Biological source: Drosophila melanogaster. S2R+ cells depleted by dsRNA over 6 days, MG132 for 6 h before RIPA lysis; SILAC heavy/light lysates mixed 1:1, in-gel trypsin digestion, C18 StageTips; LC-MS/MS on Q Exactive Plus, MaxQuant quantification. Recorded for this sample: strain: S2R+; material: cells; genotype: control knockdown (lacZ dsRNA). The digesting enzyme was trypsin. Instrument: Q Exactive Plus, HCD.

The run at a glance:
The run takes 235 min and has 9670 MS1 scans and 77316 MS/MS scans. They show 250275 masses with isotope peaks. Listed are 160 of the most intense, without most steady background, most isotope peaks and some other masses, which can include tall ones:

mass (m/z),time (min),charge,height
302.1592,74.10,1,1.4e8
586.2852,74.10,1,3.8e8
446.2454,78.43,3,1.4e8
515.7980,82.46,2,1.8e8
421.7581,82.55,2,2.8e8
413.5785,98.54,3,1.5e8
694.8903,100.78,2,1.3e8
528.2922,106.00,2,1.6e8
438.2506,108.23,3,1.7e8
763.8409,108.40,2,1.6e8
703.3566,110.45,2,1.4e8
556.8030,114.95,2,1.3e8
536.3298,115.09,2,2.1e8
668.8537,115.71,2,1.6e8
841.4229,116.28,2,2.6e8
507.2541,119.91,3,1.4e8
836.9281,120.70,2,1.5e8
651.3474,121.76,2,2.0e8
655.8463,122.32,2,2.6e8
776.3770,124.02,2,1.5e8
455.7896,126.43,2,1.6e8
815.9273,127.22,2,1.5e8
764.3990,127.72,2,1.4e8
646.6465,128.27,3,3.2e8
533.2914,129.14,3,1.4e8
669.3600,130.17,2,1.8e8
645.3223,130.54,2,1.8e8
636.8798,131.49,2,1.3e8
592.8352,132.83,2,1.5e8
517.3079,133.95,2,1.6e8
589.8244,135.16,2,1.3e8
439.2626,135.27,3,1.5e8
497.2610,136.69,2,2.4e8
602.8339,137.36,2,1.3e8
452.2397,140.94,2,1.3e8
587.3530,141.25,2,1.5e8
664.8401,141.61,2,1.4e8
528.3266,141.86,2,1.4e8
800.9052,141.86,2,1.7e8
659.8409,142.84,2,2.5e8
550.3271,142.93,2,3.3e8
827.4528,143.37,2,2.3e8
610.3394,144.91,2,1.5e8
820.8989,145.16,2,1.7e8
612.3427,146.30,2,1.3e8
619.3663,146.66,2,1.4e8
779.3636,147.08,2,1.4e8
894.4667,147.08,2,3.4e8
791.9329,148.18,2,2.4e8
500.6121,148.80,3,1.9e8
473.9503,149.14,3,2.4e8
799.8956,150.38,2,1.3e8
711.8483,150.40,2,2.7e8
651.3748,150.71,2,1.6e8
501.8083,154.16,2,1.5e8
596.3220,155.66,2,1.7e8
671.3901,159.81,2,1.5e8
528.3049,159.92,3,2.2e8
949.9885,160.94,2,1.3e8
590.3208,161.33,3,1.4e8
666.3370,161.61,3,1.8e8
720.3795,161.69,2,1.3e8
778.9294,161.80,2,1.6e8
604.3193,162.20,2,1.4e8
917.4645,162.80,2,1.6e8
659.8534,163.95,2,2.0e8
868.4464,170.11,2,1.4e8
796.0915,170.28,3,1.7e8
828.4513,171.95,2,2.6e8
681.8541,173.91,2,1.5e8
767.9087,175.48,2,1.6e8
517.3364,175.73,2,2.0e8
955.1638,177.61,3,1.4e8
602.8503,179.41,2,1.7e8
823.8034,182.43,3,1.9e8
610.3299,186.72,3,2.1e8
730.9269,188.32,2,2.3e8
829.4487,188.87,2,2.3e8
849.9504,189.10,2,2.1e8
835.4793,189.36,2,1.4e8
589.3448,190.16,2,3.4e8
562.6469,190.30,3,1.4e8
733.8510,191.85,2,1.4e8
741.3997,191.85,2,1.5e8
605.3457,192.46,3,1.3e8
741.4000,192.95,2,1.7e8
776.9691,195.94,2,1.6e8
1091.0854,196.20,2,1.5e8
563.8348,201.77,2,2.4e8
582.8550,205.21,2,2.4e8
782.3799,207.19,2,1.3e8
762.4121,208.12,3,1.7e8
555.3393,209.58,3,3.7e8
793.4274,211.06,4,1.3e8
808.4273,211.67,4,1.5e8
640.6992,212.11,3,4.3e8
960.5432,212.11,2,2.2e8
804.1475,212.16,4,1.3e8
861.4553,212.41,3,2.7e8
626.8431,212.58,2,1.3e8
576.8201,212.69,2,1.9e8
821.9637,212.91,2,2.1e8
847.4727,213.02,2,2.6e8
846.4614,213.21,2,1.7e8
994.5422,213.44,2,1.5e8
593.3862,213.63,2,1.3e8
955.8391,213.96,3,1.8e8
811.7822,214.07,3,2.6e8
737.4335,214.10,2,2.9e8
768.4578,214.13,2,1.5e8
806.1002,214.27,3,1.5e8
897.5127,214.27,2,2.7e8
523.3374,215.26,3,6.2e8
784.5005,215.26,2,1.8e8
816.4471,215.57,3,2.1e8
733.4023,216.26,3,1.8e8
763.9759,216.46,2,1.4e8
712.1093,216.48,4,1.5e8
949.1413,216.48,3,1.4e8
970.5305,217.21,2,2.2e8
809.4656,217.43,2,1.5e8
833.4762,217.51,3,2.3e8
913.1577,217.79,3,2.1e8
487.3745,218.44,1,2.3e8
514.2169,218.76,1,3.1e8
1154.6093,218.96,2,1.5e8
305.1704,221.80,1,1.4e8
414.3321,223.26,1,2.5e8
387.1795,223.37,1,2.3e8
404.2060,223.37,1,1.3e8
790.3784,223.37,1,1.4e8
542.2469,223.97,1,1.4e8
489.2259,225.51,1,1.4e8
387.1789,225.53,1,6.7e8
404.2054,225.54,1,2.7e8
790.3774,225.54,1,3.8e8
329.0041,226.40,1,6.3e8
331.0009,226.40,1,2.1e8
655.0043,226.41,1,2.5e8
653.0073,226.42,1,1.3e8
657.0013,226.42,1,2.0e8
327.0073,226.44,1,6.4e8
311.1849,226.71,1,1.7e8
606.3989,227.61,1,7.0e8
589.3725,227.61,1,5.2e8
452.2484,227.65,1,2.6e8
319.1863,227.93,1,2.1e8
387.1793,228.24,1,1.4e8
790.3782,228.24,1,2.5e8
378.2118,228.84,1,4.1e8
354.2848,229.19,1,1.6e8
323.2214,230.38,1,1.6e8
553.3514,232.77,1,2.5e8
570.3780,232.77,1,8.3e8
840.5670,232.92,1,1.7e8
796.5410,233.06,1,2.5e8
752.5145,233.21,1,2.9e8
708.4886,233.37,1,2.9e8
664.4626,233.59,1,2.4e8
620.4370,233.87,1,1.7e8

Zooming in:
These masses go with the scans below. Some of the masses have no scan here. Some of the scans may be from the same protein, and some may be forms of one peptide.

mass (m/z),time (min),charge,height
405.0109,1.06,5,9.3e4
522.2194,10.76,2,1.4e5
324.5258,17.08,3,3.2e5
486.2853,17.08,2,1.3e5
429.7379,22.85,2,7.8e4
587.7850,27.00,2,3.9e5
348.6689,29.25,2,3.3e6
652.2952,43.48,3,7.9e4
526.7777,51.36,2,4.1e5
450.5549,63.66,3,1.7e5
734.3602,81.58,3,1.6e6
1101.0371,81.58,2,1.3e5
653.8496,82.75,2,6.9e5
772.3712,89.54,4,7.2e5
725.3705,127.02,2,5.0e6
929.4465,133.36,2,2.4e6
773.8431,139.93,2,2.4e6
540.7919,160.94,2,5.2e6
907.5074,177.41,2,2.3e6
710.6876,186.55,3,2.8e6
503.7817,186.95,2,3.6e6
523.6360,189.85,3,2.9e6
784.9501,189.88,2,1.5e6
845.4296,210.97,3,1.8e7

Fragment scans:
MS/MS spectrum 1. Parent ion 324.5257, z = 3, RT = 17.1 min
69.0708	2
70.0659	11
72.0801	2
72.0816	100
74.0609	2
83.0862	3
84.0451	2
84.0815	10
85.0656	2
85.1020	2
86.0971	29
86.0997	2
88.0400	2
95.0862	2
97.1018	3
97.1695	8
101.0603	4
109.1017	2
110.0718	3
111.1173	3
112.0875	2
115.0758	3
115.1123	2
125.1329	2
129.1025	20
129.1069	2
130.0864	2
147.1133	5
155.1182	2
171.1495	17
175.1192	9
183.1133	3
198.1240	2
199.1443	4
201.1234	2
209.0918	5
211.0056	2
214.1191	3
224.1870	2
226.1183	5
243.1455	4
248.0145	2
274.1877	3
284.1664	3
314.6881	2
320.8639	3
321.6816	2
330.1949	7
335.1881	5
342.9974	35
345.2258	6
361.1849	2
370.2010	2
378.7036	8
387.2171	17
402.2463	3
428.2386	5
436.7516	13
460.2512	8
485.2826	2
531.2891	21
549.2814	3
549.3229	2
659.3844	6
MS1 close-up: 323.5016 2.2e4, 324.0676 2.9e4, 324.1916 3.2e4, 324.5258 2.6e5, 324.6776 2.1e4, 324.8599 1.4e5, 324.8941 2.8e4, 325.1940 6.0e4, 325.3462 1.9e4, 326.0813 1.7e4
Peptide: VVNKADAVR (firm)
Fragment ions: 72.0801 immonium V, 84.0815 immonium K-NH3, 88.0400 immonium D, 112.0875 immonium R-NH3, 171.1495 a2, 175.1192 y1, 199.1443 b2, 274.1877 y2, 321.6816 y6-NH3++, 330.1949 y6++, 345.2258 y3, 378.7036 y7-NH3++, 387.2171 y7++, 428.2386 y8-NH3++, 436.7516 y8++, 460.2512 y4, 531.2891 y5, 659.3844 y6

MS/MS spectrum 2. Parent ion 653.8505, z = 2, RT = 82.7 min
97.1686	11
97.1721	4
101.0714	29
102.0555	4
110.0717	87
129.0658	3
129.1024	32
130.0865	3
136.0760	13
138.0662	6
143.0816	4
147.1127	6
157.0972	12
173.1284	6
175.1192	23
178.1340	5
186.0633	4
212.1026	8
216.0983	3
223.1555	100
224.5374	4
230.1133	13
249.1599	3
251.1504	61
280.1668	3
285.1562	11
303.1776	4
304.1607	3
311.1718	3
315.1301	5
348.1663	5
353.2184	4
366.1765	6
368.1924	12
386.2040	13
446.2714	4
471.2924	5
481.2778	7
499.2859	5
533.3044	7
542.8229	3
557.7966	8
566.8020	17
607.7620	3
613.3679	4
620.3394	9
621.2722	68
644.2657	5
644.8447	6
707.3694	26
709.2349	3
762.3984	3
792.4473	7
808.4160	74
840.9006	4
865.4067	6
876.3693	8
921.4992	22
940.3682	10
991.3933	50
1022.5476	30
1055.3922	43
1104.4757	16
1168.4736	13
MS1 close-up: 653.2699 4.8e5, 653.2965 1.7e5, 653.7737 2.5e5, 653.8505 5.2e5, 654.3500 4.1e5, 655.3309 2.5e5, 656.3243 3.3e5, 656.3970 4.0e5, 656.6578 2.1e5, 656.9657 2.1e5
Peptide: GVQTLTSSSSLAR (firm)
Fragment ions: 101.0714 immonium Q, 129.1024 a2, 157.0972 b2, 175.1192 y1, 285.1562 b3, 368.1924 b4-H2O, 386.2040 b4, 446.2714 y4, 471.2924 a5, 481.2778 b5-H2O, 499.2859 b5, 533.3044 y5, 566.8020 y11-H2O++, 620.3394 y6, 644.8447 parent-H2O++, 707.3694 y7, 808.4160 y8, 921.4992 y9, 1022.5476 y10
Probably mixed in: HIDC[Nethylmaleimide]GM[Oxidation]GFER (2+, m/z 653.27): 251.1504 b2, 304.1607 y2, 366.1765 b3, 940.3682 y7, 1055.3922 y8, 1168.4736 y9

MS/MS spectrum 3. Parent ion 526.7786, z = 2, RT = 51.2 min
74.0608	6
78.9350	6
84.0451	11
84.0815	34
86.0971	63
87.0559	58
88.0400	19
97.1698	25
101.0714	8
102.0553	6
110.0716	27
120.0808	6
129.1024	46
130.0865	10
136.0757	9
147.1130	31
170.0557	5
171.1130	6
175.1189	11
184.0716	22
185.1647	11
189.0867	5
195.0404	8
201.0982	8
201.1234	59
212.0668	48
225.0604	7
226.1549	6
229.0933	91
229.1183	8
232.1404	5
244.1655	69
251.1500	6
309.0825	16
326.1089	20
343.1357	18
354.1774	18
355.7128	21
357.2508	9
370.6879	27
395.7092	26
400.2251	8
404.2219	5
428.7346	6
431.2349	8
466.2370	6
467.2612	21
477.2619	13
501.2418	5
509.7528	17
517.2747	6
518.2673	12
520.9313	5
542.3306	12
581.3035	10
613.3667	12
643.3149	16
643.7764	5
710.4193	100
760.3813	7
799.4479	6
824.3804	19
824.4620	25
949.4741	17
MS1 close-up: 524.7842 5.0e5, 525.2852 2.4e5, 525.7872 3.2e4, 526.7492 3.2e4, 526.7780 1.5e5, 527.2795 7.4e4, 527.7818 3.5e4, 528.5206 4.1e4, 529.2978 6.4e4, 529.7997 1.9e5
Peptide: NNNPAGQIPK (firm)
Fragment ions: 84.0451 immonium Q-NH3, 84.0815 immonium K-NH3, 86.0971 immonium L/I, 87.0559 a1, 101.0714 immonium Q, 129.1024 y1-H2O, 130.0865 y1-NH3, 147.1130 y1, 201.0982 a2, 212.0668 b2-NH3, 226.1549 y2-H2O, 229.0933 b2, 244.1655 y2, 326.1089 b3-NH3, 343.1357 b3, 354.1774 internal PAGQ, 355.7128 y7++, 357.2508 y3, 404.2219 y8-NH3++, 467.2612 internal PAGQI, 518.2673 parent-NH3++, 542.3306 y5, 613.3667 y6, 710.4193 y7, 824.4620 y8

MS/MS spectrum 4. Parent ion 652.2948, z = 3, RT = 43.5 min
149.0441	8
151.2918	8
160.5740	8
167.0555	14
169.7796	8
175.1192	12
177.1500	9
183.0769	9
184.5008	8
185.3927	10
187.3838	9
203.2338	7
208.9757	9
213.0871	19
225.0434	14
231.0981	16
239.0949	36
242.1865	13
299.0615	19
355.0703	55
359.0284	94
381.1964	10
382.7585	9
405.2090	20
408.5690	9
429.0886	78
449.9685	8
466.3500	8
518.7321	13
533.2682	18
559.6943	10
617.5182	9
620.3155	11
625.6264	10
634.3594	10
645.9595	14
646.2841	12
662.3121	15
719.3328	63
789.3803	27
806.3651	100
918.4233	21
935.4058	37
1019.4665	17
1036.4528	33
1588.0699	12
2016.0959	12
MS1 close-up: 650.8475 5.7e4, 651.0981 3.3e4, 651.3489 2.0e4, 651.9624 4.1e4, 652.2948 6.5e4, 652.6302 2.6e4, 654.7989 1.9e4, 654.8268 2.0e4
Peptide: LKM[Oxidation]GDEVETESGEQTER with an M+1 precursor (firm)
Fragment ions: 175.1192 y1, 213.0871 internal ET-H2O, 231.0981 internal ET, 242.1865 b2, 405.2090 y3, 518.7321 y9++, 533.2682 y4, 645.9595 parent-H2O+++, 646.2841 parent-NH3+++, 662.3121 y5, 719.3328 y6, 789.3803 b7, 806.3651 y7, 918.4233 b8, 935.4058 y8, 1019.4665 b9, 1036.4528 y9

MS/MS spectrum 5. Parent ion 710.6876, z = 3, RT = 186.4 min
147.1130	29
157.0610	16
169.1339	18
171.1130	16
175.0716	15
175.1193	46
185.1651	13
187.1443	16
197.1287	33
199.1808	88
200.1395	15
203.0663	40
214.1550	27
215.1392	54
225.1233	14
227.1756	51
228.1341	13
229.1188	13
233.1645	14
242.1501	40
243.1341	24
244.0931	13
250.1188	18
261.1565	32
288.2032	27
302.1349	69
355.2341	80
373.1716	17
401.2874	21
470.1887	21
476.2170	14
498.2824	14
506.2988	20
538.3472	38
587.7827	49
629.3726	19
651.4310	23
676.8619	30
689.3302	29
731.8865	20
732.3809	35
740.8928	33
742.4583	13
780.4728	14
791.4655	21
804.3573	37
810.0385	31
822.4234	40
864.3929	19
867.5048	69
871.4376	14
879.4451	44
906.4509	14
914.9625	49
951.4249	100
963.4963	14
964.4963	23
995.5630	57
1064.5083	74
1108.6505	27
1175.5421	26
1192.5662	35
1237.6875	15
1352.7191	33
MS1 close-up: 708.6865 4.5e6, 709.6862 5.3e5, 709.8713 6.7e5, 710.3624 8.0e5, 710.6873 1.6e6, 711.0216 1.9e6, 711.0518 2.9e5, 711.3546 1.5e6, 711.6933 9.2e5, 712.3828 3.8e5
Peptide: SDVANYQDELQSELHLLR (firm)
Fragment ions: 171.1130 internal VA, 175.0716 a2, 175.1193 y1, 199.1808 internal LL-CO, 203.0663 b2, 214.1550 internal LQ-CO, 215.1392 internal EL-CO, 225.1233 internal EL-H2O, 227.1756 internal LL, 242.1501 internal LQ, 243.1341 internal EL, 244.0931 internal QD, 288.2032 y2, 302.1349 b3, 373.1716 b4, 401.2874 y3, 470.1887 b5-NH3, 498.2824 y8++, 538.3472 y4, 651.4310 y5, 676.8619 y11++, 731.8865 y12-H2O++, 732.3809 y12-NH3++, 740.8928 y12++, 780.4728 y6, 822.4234 y13++, 867.5048 y7, 879.4451 y14++, 906.4509 y15-NH3++, 914.9625 y15++, 964.4963 y16++, 995.5630 y8, 1108.6505 y9, 1237.6875 y10, 1352.7191 y11

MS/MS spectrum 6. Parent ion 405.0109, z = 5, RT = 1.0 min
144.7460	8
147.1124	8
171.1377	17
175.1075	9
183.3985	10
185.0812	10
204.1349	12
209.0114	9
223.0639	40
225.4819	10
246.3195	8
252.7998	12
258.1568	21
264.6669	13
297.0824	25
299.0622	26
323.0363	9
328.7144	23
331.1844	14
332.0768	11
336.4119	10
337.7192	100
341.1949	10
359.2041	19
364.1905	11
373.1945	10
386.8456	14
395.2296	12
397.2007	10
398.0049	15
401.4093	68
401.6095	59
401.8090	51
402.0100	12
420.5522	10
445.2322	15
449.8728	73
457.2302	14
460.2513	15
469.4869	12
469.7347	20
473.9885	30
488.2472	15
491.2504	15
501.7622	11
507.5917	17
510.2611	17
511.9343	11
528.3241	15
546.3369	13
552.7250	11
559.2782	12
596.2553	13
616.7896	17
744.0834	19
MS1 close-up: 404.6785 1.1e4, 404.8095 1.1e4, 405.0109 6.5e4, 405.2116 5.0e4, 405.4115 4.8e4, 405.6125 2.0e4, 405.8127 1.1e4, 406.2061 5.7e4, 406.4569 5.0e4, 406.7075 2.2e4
Peptide: none found

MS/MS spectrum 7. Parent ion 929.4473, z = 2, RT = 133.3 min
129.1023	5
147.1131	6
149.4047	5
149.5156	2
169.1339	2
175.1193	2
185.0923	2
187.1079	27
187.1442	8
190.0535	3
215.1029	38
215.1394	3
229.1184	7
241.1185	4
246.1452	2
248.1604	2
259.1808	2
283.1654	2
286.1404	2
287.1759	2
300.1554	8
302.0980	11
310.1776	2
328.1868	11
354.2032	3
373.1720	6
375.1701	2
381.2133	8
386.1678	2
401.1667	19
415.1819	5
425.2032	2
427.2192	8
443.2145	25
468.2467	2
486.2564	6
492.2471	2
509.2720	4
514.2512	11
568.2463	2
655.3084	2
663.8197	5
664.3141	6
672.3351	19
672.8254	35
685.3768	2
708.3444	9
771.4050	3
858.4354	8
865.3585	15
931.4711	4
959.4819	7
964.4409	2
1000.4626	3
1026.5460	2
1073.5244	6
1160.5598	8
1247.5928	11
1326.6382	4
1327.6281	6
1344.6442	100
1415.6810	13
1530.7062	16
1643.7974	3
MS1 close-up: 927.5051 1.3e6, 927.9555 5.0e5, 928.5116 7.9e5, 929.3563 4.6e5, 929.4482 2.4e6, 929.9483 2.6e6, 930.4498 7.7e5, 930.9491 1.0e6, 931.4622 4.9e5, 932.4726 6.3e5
Peptide: DVIDAPSSNTSVYQSFK (firm)
Fragment ions: 129.1023 y1-H2O, 147.1131 y1, 185.0923 internal PS, 187.1079 a2, 215.1029 b2, 229.1184 internal ID, 300.1554 internal IDA, 310.1776 b3-H2O, 328.1868 b3, 381.2133 y3, 386.1678 internal PSSN, 425.2032 b4-H2O, 443.2145 b4, 486.2564 a5, 492.2471 y4-NH3, 509.2720 y4, 514.2512 b5, 655.3084 y5-NH3, 663.8197 y12-H2O++, 664.3141 y12-NH3++, 672.3351 y5, 672.8254 y12++, 708.3444 y13++, 771.4050 y6, 858.4354 y7, 959.4819 y8, 1000.4626 b10, 1073.5244 y9, 1160.5598 y10, 1247.5928 y11, 1326.6382 y12-H2O, 1327.6281 y12-NH3, 1344.6442 y12, 1415.6810 y13, 1530.7062 y14, 1643.7974 y15

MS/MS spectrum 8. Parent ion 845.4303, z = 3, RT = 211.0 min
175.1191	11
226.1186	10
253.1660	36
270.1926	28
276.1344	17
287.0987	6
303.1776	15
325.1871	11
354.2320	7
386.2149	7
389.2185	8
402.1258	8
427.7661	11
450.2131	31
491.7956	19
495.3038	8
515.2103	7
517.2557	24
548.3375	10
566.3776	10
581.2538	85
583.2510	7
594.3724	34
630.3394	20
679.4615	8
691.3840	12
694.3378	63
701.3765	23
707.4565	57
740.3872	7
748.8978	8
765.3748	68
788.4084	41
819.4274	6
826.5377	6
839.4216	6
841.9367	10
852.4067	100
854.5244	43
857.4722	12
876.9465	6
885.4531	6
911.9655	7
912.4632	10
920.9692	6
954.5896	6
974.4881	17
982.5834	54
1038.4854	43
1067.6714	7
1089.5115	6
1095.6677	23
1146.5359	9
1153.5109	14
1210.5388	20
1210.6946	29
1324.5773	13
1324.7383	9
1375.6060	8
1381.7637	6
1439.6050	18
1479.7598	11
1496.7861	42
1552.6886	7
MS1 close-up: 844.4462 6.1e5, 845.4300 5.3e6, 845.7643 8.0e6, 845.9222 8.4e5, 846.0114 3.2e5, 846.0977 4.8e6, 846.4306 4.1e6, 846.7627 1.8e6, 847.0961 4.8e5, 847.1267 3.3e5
Peptide: no confident match

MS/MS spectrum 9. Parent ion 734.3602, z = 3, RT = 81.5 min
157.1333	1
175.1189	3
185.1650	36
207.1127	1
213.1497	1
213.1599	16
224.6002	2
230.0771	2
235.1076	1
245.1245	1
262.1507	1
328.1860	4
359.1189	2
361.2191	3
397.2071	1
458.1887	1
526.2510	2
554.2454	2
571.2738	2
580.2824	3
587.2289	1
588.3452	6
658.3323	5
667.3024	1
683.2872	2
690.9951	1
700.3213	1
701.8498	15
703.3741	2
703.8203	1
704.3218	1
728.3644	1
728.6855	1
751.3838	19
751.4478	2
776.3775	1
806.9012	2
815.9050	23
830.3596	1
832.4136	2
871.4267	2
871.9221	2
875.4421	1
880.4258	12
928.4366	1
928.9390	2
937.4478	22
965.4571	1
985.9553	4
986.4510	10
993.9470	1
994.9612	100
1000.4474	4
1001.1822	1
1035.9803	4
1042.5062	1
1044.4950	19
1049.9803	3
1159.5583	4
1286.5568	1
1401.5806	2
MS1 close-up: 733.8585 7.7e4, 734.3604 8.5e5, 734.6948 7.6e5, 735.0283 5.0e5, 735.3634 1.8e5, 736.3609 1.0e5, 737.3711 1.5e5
Peptide: IVDNEEVSRPTEEDQVVSR (firm)
Fragment ions: 175.1189 y1, 185.1650 a2, 213.1599 b2, 230.0771 internal DN, 245.1245 y2-NH3, 262.1507 y2, 328.1860 b3, 359.1189 internal DNE, 361.2191 y3, 458.1887 internal VDNE, 554.2454 b5-NH3, 571.2738 b5, 580.2824 y10++, 588.3452 y5, 658.3323 y11++, 683.2872 b6-NH3, 700.3213 b6, 701.8498 y12++, 703.3741 y6, 728.6855 parent-NH3+++, 751.3838 y13++, 806.9012 y14-H2O++, 815.9050 y14++, 832.4136 y7, 871.4267 y15-H2O++, 871.9221 y15-H2O++ isotope, 880.4258 y15++, 928.4366 y16-H2O++, 928.9390 y16-NH3++, 937.4478 y16++, 985.9553 y17-H2O++, 986.4510 y17-NH3++, 994.9612 y17++, 1035.9803 y18-NH3++, 1042.5062 b9, 1044.4950 y18++, 1159.5583 y10

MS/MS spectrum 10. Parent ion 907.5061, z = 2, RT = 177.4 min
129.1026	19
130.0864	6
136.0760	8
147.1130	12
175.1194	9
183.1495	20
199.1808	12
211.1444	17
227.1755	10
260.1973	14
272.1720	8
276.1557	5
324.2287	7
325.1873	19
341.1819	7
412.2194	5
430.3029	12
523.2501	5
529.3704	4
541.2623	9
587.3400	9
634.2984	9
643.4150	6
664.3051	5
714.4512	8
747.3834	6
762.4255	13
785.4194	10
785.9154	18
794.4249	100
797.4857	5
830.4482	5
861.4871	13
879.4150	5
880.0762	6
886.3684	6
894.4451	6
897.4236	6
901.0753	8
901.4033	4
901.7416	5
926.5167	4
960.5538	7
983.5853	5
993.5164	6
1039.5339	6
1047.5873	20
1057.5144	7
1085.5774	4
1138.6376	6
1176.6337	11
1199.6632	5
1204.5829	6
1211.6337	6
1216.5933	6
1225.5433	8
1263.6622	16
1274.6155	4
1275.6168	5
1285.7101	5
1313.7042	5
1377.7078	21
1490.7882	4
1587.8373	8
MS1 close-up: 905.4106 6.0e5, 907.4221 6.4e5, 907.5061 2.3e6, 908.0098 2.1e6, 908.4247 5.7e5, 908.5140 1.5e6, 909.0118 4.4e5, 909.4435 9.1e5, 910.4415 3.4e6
Peptide: LLPLNSESVM[Oxidation]ANVGILK (firm)
Fragment ions: 129.1026 y1-H2O, 130.0864 y1-NH3, 147.1130 y1, 183.1495 internal LP-CO, 199.1808 a2, 211.1444 internal LP, 227.1755 b2, 260.1973 y2, 324.2287 b3, 325.1873 internal PLN, 412.2194 internal PLNS, 430.3029 y4, 529.3704 y5, 541.2623 internal PLNSE, 643.4150 y6, 714.4512 y7, 762.4255 y15-CH4SO++, 785.4194 y15-H2O++, 785.9154 y15-NH3++, 794.4249 y15++, 797.4857 y8-CH4SO, 861.4871 y8, 960.5538 y9, 983.5853 y10-CH4SO, 1047.5873 y10, 1176.6337 y11, 1199.6632 y12-CH4SO, 1263.6622 y12, 1313.7042 y13-CH4SO, 1377.7078 y13, 1490.7882 y14, 1587.8373 y15

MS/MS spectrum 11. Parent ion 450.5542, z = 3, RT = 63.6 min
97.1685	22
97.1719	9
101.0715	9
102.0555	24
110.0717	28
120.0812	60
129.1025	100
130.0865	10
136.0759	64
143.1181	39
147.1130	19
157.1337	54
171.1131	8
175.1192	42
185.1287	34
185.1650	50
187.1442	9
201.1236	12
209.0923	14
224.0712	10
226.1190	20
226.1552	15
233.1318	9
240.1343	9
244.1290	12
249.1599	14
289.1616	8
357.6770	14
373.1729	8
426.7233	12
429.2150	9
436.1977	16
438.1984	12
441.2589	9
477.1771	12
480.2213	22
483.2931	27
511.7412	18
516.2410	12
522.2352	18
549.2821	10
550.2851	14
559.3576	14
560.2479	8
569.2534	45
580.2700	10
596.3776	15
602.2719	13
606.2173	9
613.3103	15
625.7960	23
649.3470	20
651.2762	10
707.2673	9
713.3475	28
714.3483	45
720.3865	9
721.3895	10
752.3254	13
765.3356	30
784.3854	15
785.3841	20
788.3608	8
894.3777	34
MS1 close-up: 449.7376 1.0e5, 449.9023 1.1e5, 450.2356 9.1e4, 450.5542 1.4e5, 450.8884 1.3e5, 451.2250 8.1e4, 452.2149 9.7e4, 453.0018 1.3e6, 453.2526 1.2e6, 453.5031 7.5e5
Peptide: VIDKEYC[Nethylmaleimide]QAR (firm)
Fragment ions: 101.0715 immonium Q, 102.0555 immonium E, 136.0759 immonium Y, 175.1192 y1, 185.1650 a2, 373.1729 internal DKE, 511.7412 y7++, 560.2479 y8-H2O++, 569.2534 y8++, 602.2719 y4, 625.7960 y9++, 765.3356 y5, 894.3777 y6

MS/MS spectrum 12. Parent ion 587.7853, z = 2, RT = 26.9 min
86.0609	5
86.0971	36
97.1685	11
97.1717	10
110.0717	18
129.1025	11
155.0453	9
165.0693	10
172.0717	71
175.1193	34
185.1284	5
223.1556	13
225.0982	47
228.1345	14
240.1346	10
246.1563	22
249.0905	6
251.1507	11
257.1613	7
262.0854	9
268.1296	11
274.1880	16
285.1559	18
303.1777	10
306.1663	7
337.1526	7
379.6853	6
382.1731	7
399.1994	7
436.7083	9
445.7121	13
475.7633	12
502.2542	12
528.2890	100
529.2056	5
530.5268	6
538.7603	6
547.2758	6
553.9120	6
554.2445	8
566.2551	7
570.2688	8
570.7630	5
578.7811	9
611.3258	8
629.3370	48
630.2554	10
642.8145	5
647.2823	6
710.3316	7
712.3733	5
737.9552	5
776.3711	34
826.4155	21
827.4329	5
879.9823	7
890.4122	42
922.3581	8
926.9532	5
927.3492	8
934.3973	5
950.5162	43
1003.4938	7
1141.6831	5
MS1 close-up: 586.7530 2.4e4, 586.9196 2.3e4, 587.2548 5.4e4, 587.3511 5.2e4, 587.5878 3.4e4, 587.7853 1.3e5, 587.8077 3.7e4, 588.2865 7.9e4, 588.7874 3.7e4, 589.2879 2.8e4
Peptide: GNLNM[Oxidation]TPQQR (firm)
Fragment ions: 86.0971 immonium L/I, 155.0453 b2-NH3, 172.0717 b2, 175.1193 y1, 228.1345 internal NL, 249.0905 internal M[Oxidation]T, 257.1613 a3, 262.0854 internal NM[Oxidation], 268.1296 b3-NH3, 285.1559 b3, 303.1777 y2, 306.1663 y5-H2O++, 379.6853 y6-H2O++, 382.1731 b4-NH3, 399.1994 b4, 436.7083 y7-H2O++, 445.7121 y7++, 502.2542 y8++, 528.2890 y4, 529.2056 b5-NH3, 578.7811 parent-H2O++, 611.3258 y5-H2O, 629.3370 y5, 630.2554 b6-NH3, 647.2823 b6, 712.3733 y6-CH4SO, 776.3711 y6, 826.4155 y7-CH4SO, 890.4122 y7, 1003.4938 y8

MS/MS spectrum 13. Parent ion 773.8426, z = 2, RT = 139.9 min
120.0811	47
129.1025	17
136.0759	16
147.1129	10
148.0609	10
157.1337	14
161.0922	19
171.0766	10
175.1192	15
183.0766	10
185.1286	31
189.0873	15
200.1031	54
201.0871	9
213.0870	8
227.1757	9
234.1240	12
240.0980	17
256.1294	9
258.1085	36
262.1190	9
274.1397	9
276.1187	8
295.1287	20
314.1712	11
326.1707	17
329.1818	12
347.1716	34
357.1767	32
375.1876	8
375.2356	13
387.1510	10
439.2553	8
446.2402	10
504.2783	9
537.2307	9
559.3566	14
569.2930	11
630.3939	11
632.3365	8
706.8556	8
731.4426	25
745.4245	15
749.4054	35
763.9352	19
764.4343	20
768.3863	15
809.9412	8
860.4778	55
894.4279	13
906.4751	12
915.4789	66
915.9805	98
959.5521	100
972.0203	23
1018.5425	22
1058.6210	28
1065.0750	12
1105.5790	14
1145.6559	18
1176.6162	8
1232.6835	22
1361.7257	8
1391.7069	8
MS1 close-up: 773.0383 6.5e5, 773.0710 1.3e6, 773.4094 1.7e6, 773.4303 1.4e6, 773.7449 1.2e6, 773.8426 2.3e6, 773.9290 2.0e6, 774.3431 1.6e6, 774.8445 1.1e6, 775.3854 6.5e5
Peptide: AQFVSAENYQNFE (firm)
Fragment ions: 120.0811 immonium F, 136.0759 immonium Y, 148.0609 y1, 183.0766 b2-NH3, 200.1031 b2, 295.1287 y2, 347.1716 b3, 446.2402 b4, 537.2307 y4
Probably mixed in: LAESSVVETAAIVTR (2+, m/z 773.43): 175.1192 y1, 185.1286 b2, 314.1712 b3, 375.2356 y3, 559.3566 y5, 630.3939 y6, 731.4426 y7, 959.5521 y9, 1058.6210 y10, 1145.6559 y11, 1232.6835 y12, 1361.7257 y13

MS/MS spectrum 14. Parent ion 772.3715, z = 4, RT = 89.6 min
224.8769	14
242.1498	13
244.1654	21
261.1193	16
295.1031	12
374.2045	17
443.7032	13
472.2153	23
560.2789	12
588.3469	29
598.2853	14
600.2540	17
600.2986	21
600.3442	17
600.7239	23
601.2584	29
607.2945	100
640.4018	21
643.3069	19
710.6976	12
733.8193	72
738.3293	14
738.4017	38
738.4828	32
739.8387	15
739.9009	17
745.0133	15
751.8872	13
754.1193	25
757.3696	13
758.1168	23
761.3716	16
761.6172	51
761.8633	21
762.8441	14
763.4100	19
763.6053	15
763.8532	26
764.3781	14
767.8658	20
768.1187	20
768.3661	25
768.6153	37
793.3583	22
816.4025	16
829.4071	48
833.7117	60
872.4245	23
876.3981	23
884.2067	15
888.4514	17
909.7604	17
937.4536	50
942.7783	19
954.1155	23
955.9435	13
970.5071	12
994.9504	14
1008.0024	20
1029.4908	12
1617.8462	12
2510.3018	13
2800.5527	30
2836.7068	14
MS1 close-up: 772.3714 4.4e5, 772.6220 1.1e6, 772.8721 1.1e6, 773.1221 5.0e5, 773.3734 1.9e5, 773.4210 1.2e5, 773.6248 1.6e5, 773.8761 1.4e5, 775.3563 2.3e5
Peptide: AREDEERIVDNEEVSRPTEEDQVVSR (good)
Fragment ions: 443.7032 b7++, 472.2153 b4, 588.3469 y5, 598.2853 b10-H2O++, 601.2584 b5, 607.2945 b10++, 643.3069 b16+++, 767.8658 parent-H2O++++, 768.1187 parent-NH3++++, 768.3661 parent-NH3++++ isotope, 768.6153 parent-NH3++++ 2nd isotope, 793.3583 b13++, 829.4071 y21+++, 833.7117 b21+++, 872.4245 y22+++, 876.3981 b22+++, 937.4536 y16++, 955.9435 b16-NH3++, 1029.4908 parent+++

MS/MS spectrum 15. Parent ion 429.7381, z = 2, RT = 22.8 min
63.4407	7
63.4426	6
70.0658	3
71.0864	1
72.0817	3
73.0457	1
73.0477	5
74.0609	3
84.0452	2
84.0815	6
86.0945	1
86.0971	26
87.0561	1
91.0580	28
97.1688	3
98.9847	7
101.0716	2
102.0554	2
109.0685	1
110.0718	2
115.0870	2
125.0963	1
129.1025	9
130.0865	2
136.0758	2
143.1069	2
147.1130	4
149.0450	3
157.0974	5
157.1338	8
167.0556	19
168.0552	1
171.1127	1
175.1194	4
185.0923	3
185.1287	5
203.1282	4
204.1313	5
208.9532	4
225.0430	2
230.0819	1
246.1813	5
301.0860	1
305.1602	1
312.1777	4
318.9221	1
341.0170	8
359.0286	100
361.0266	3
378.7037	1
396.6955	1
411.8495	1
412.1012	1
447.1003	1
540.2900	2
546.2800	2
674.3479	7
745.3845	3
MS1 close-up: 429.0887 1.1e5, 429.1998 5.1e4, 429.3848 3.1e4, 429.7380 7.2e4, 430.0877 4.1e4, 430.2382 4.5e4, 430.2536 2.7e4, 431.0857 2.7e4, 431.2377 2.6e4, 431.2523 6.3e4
Peptide: LANQADVK (firm)
Fragment ions: 72.0817 immonium V, 84.0452 immonium Q-NH3, 84.0815 immonium K-NH3, 86.0971 immonium L/I, 87.0561 immonium N, 101.0716 immonium Q, 129.1025 y1-H2O, 130.0865 y1-NH3, 147.1130 y1, 157.1338 a2, 185.1287 b2, 246.1813 y2, 674.3479 y6, 745.3845 y7

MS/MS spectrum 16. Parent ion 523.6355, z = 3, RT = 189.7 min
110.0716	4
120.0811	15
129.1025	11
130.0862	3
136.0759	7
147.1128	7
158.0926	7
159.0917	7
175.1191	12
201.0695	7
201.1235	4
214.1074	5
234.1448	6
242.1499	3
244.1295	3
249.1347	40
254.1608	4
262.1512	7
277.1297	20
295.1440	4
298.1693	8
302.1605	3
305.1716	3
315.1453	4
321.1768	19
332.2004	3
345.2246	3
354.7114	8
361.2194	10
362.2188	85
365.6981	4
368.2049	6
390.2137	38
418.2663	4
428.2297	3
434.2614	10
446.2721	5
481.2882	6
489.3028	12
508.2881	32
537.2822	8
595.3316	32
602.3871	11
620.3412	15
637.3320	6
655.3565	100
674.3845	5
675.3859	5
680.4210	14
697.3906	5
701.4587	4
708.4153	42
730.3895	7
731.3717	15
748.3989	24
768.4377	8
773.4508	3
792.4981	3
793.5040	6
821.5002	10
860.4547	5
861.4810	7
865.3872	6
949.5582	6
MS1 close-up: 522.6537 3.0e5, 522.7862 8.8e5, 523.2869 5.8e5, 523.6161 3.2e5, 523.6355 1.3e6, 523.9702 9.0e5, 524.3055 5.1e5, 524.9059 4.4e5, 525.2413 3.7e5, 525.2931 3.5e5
Peptide: RPNLNLLQWISSK (firm)
Fragment ions: 129.1025 y1-H2O, 130.0862 y1-NH3, 147.1128 y1, 159.0917 immonium W, 234.1448 y2, 254.1608 b2, 298.1693 b5++, 302.1605 y5-NH3++, 321.1768 y3, 354.7114 b6++, 365.6981 y6-H2O++, 368.2049 b3, 428.2297 internal LQW, 434.2614 y4, 481.2882 b4, 595.3316 b5, 620.3412 y5, 680.4210 a6, 708.4153 b6, 730.3895 y6-H2O, 731.3717 y6-NH3, 748.3989 y6, 793.5040 a7, 821.5002 b7, 861.4810 y7, 949.5582 b8

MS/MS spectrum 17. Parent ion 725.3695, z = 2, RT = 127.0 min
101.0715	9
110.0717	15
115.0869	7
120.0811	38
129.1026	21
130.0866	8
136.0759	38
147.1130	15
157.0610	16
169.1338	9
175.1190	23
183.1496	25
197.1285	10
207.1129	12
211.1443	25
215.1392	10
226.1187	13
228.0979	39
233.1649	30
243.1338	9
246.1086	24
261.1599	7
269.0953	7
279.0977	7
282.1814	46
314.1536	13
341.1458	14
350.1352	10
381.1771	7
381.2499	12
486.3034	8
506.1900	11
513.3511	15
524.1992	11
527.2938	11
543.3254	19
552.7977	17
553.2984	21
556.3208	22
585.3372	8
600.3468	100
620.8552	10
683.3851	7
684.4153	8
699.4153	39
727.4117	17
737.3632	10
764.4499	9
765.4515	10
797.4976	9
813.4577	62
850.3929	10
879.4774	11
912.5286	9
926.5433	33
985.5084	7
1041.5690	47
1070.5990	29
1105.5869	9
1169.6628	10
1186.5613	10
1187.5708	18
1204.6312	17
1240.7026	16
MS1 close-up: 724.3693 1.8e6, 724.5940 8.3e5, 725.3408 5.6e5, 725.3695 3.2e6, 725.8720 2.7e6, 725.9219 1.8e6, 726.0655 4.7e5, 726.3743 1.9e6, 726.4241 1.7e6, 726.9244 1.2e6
Peptide: SSAYDLNVGGPLTR (firm)
Fragment ions: 136.0759 immonium Y, 157.0610 b2-H2O, 175.1190 y1, 183.1496 internal PL-CO, 197.1285 internal LT-H2O, 211.1443 internal PL, 215.1392 internal LT, 228.0979 b3-H2O, 246.1086 b3, 279.0977 internal YD, 350.1352 internal AYD, 486.3034 y4, 506.1900 b5-H2O, 524.1992 b5, 543.3254 y5, 600.3468 y6, 699.4153 y7, 813.4577 y8, 850.3929 b8, 926.5433 y9, 1041.5690 y10, 1204.6312 y11

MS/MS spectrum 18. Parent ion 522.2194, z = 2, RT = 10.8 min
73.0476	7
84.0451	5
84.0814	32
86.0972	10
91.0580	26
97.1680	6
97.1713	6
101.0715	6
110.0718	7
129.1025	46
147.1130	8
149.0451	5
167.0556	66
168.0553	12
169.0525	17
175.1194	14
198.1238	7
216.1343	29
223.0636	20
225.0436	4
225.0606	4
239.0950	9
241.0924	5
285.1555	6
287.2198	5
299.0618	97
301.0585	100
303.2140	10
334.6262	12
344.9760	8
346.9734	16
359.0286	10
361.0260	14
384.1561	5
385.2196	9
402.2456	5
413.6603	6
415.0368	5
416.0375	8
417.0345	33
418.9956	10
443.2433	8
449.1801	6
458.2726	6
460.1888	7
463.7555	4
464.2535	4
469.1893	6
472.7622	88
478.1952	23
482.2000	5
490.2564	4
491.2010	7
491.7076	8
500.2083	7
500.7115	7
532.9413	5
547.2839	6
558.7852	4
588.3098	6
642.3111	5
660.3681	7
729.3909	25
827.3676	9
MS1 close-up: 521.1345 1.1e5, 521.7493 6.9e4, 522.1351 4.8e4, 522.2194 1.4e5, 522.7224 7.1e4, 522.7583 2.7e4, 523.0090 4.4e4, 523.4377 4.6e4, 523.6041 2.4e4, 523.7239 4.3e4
Peptide: unassigned

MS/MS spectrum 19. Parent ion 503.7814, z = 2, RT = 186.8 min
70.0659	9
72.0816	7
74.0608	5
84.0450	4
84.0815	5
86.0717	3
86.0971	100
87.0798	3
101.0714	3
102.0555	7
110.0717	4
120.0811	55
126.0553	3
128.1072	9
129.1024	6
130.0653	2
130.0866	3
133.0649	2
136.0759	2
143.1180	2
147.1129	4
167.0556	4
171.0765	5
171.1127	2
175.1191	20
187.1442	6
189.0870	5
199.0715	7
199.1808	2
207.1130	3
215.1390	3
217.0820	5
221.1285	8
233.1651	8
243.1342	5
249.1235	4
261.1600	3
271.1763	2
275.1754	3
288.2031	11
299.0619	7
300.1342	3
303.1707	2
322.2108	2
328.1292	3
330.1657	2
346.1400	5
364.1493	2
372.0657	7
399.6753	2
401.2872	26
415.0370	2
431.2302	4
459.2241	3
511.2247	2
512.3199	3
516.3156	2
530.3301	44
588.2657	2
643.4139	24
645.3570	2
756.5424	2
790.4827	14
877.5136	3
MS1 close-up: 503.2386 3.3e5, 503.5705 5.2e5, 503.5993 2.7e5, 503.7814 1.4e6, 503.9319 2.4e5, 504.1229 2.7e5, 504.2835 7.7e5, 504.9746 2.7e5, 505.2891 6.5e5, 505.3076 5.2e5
Peptide: ESFLELLR (firm)
Fragment ions: 84.0450 immonium E-H2O, 86.0971 immonium L/I, 102.0555 a1, 120.0811 immonium F, 175.1191 y1, 189.0870 a2, 199.0715 b2-H2O, 215.1390 internal LE-CO, 217.0820 b2, 233.1651 internal FL-CO, 243.1342 internal LE, 261.1600 internal FL, 271.1763 y2-NH3, 288.2031 y2, 322.2108 y5++, 346.1400 b3-H2O, 364.1493 b3, 401.2872 y3, 459.2241 b4-H2O, 512.3199 y4-H2O, 530.3301 y4, 588.2657 b5-H2O, 643.4139 y5, 790.4827 y6, 877.5136 y7

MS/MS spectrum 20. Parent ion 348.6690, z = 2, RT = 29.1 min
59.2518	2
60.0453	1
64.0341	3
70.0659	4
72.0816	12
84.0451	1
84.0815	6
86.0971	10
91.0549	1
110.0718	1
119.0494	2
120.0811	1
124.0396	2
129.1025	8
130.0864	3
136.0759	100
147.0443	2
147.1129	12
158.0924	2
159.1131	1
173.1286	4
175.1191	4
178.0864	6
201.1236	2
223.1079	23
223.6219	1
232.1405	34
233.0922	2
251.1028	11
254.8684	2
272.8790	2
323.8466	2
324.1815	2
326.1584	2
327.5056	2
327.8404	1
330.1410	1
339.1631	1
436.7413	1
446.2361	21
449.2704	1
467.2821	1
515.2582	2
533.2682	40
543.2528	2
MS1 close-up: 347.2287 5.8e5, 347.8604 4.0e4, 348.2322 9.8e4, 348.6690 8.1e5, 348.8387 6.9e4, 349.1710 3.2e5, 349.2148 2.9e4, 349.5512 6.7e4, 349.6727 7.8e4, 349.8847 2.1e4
Peptide: unassigned

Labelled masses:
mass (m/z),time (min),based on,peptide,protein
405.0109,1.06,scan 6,unknown,-
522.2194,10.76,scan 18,unknown,-
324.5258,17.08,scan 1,VVNKADAVR,"ITIH4 of Bos taurus, a contaminant"
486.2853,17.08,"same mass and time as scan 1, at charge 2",VVNKADAVR,"ITIH4 of Bos taurus, a contaminant"
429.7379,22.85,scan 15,LANQADVK,RB1-inducible coiled-coil protein 1 (B6IDM3)
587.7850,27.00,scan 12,GNLNM[Oxidation]TPQQR,mrva
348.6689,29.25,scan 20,unknown,-
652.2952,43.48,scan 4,LKM[Oxidation]GDEVETESGEQTER with an M+1 precursor,RB1-inducible coiled-coil protein 1 (B6IDM3)
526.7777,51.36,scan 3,NNNPAGQIPK,mrva
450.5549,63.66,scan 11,VIDKEYC[Nethylmaleimide]QAR,RB1-inducible coiled-coil protein 1 (B6IDM3)
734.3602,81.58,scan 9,IVDNEEVSRPTEEDQVVSR,mrva
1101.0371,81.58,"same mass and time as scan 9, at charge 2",IVDNEEVSRPTEEDQVVSR,mrva
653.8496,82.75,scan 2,GVQTLTSSSSLAR,RB1-inducible coiled-coil protein 1 (B6IDM3)
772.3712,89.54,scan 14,AREDEERIVDNEEVSRPTEEDQVVSR,mrva
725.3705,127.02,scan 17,SSAYDLNVGGPLTR,RB1-inducible coiled-coil protein 1 (B6IDM3)
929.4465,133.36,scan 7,DVIDAPSSNTSVYQSFK,RB1-inducible coiled-coil protein 1 (B6IDM3)
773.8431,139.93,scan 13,AQFVSAENYQNFE,mrva
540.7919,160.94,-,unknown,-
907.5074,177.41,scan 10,LLPLNSESVM[Oxidation]ANVGILK,RB1-inducible coiled-coil protein 1 (B6IDM3)
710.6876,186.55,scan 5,SDVANYQDELQSELHLLR,RB1-inducible coiled-coil protein 1 (B6IDM3)
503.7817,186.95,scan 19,ESFLELLR,RB1-inducible coiled-coil protein 1 (B6IDM3)
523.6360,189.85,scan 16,RPNLNLLQWISSK,RB1-inducible coiled-coil protein 1 (B6IDM3)
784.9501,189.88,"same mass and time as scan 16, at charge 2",RPNLNLLQWISSK,RB1-inducible coiled-coil protein 1 (B6IDM3)
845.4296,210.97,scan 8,unknown,-

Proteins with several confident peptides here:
- Scans 2, 4, 5, 7, 10, 11, 15, 16, 17 and 19: 10 peptides of RB1-inducible coiled-coil protein 1 (CG1347-RB, B6IDM3). These scans cover residues 179-186, 251-293, 331-338, 707-724, 855-871, 951-964, 1052-1061 and 1109-1125 of its 1357 residues.
- Scans 3, 9, 12, 13 and 14: 5 peptides of Lysosomal dipeptide transporter MFSD1 (mrva, Q9VS47). These scans cover residues 2-27, 253-262 and 456-478 of its 478 residues.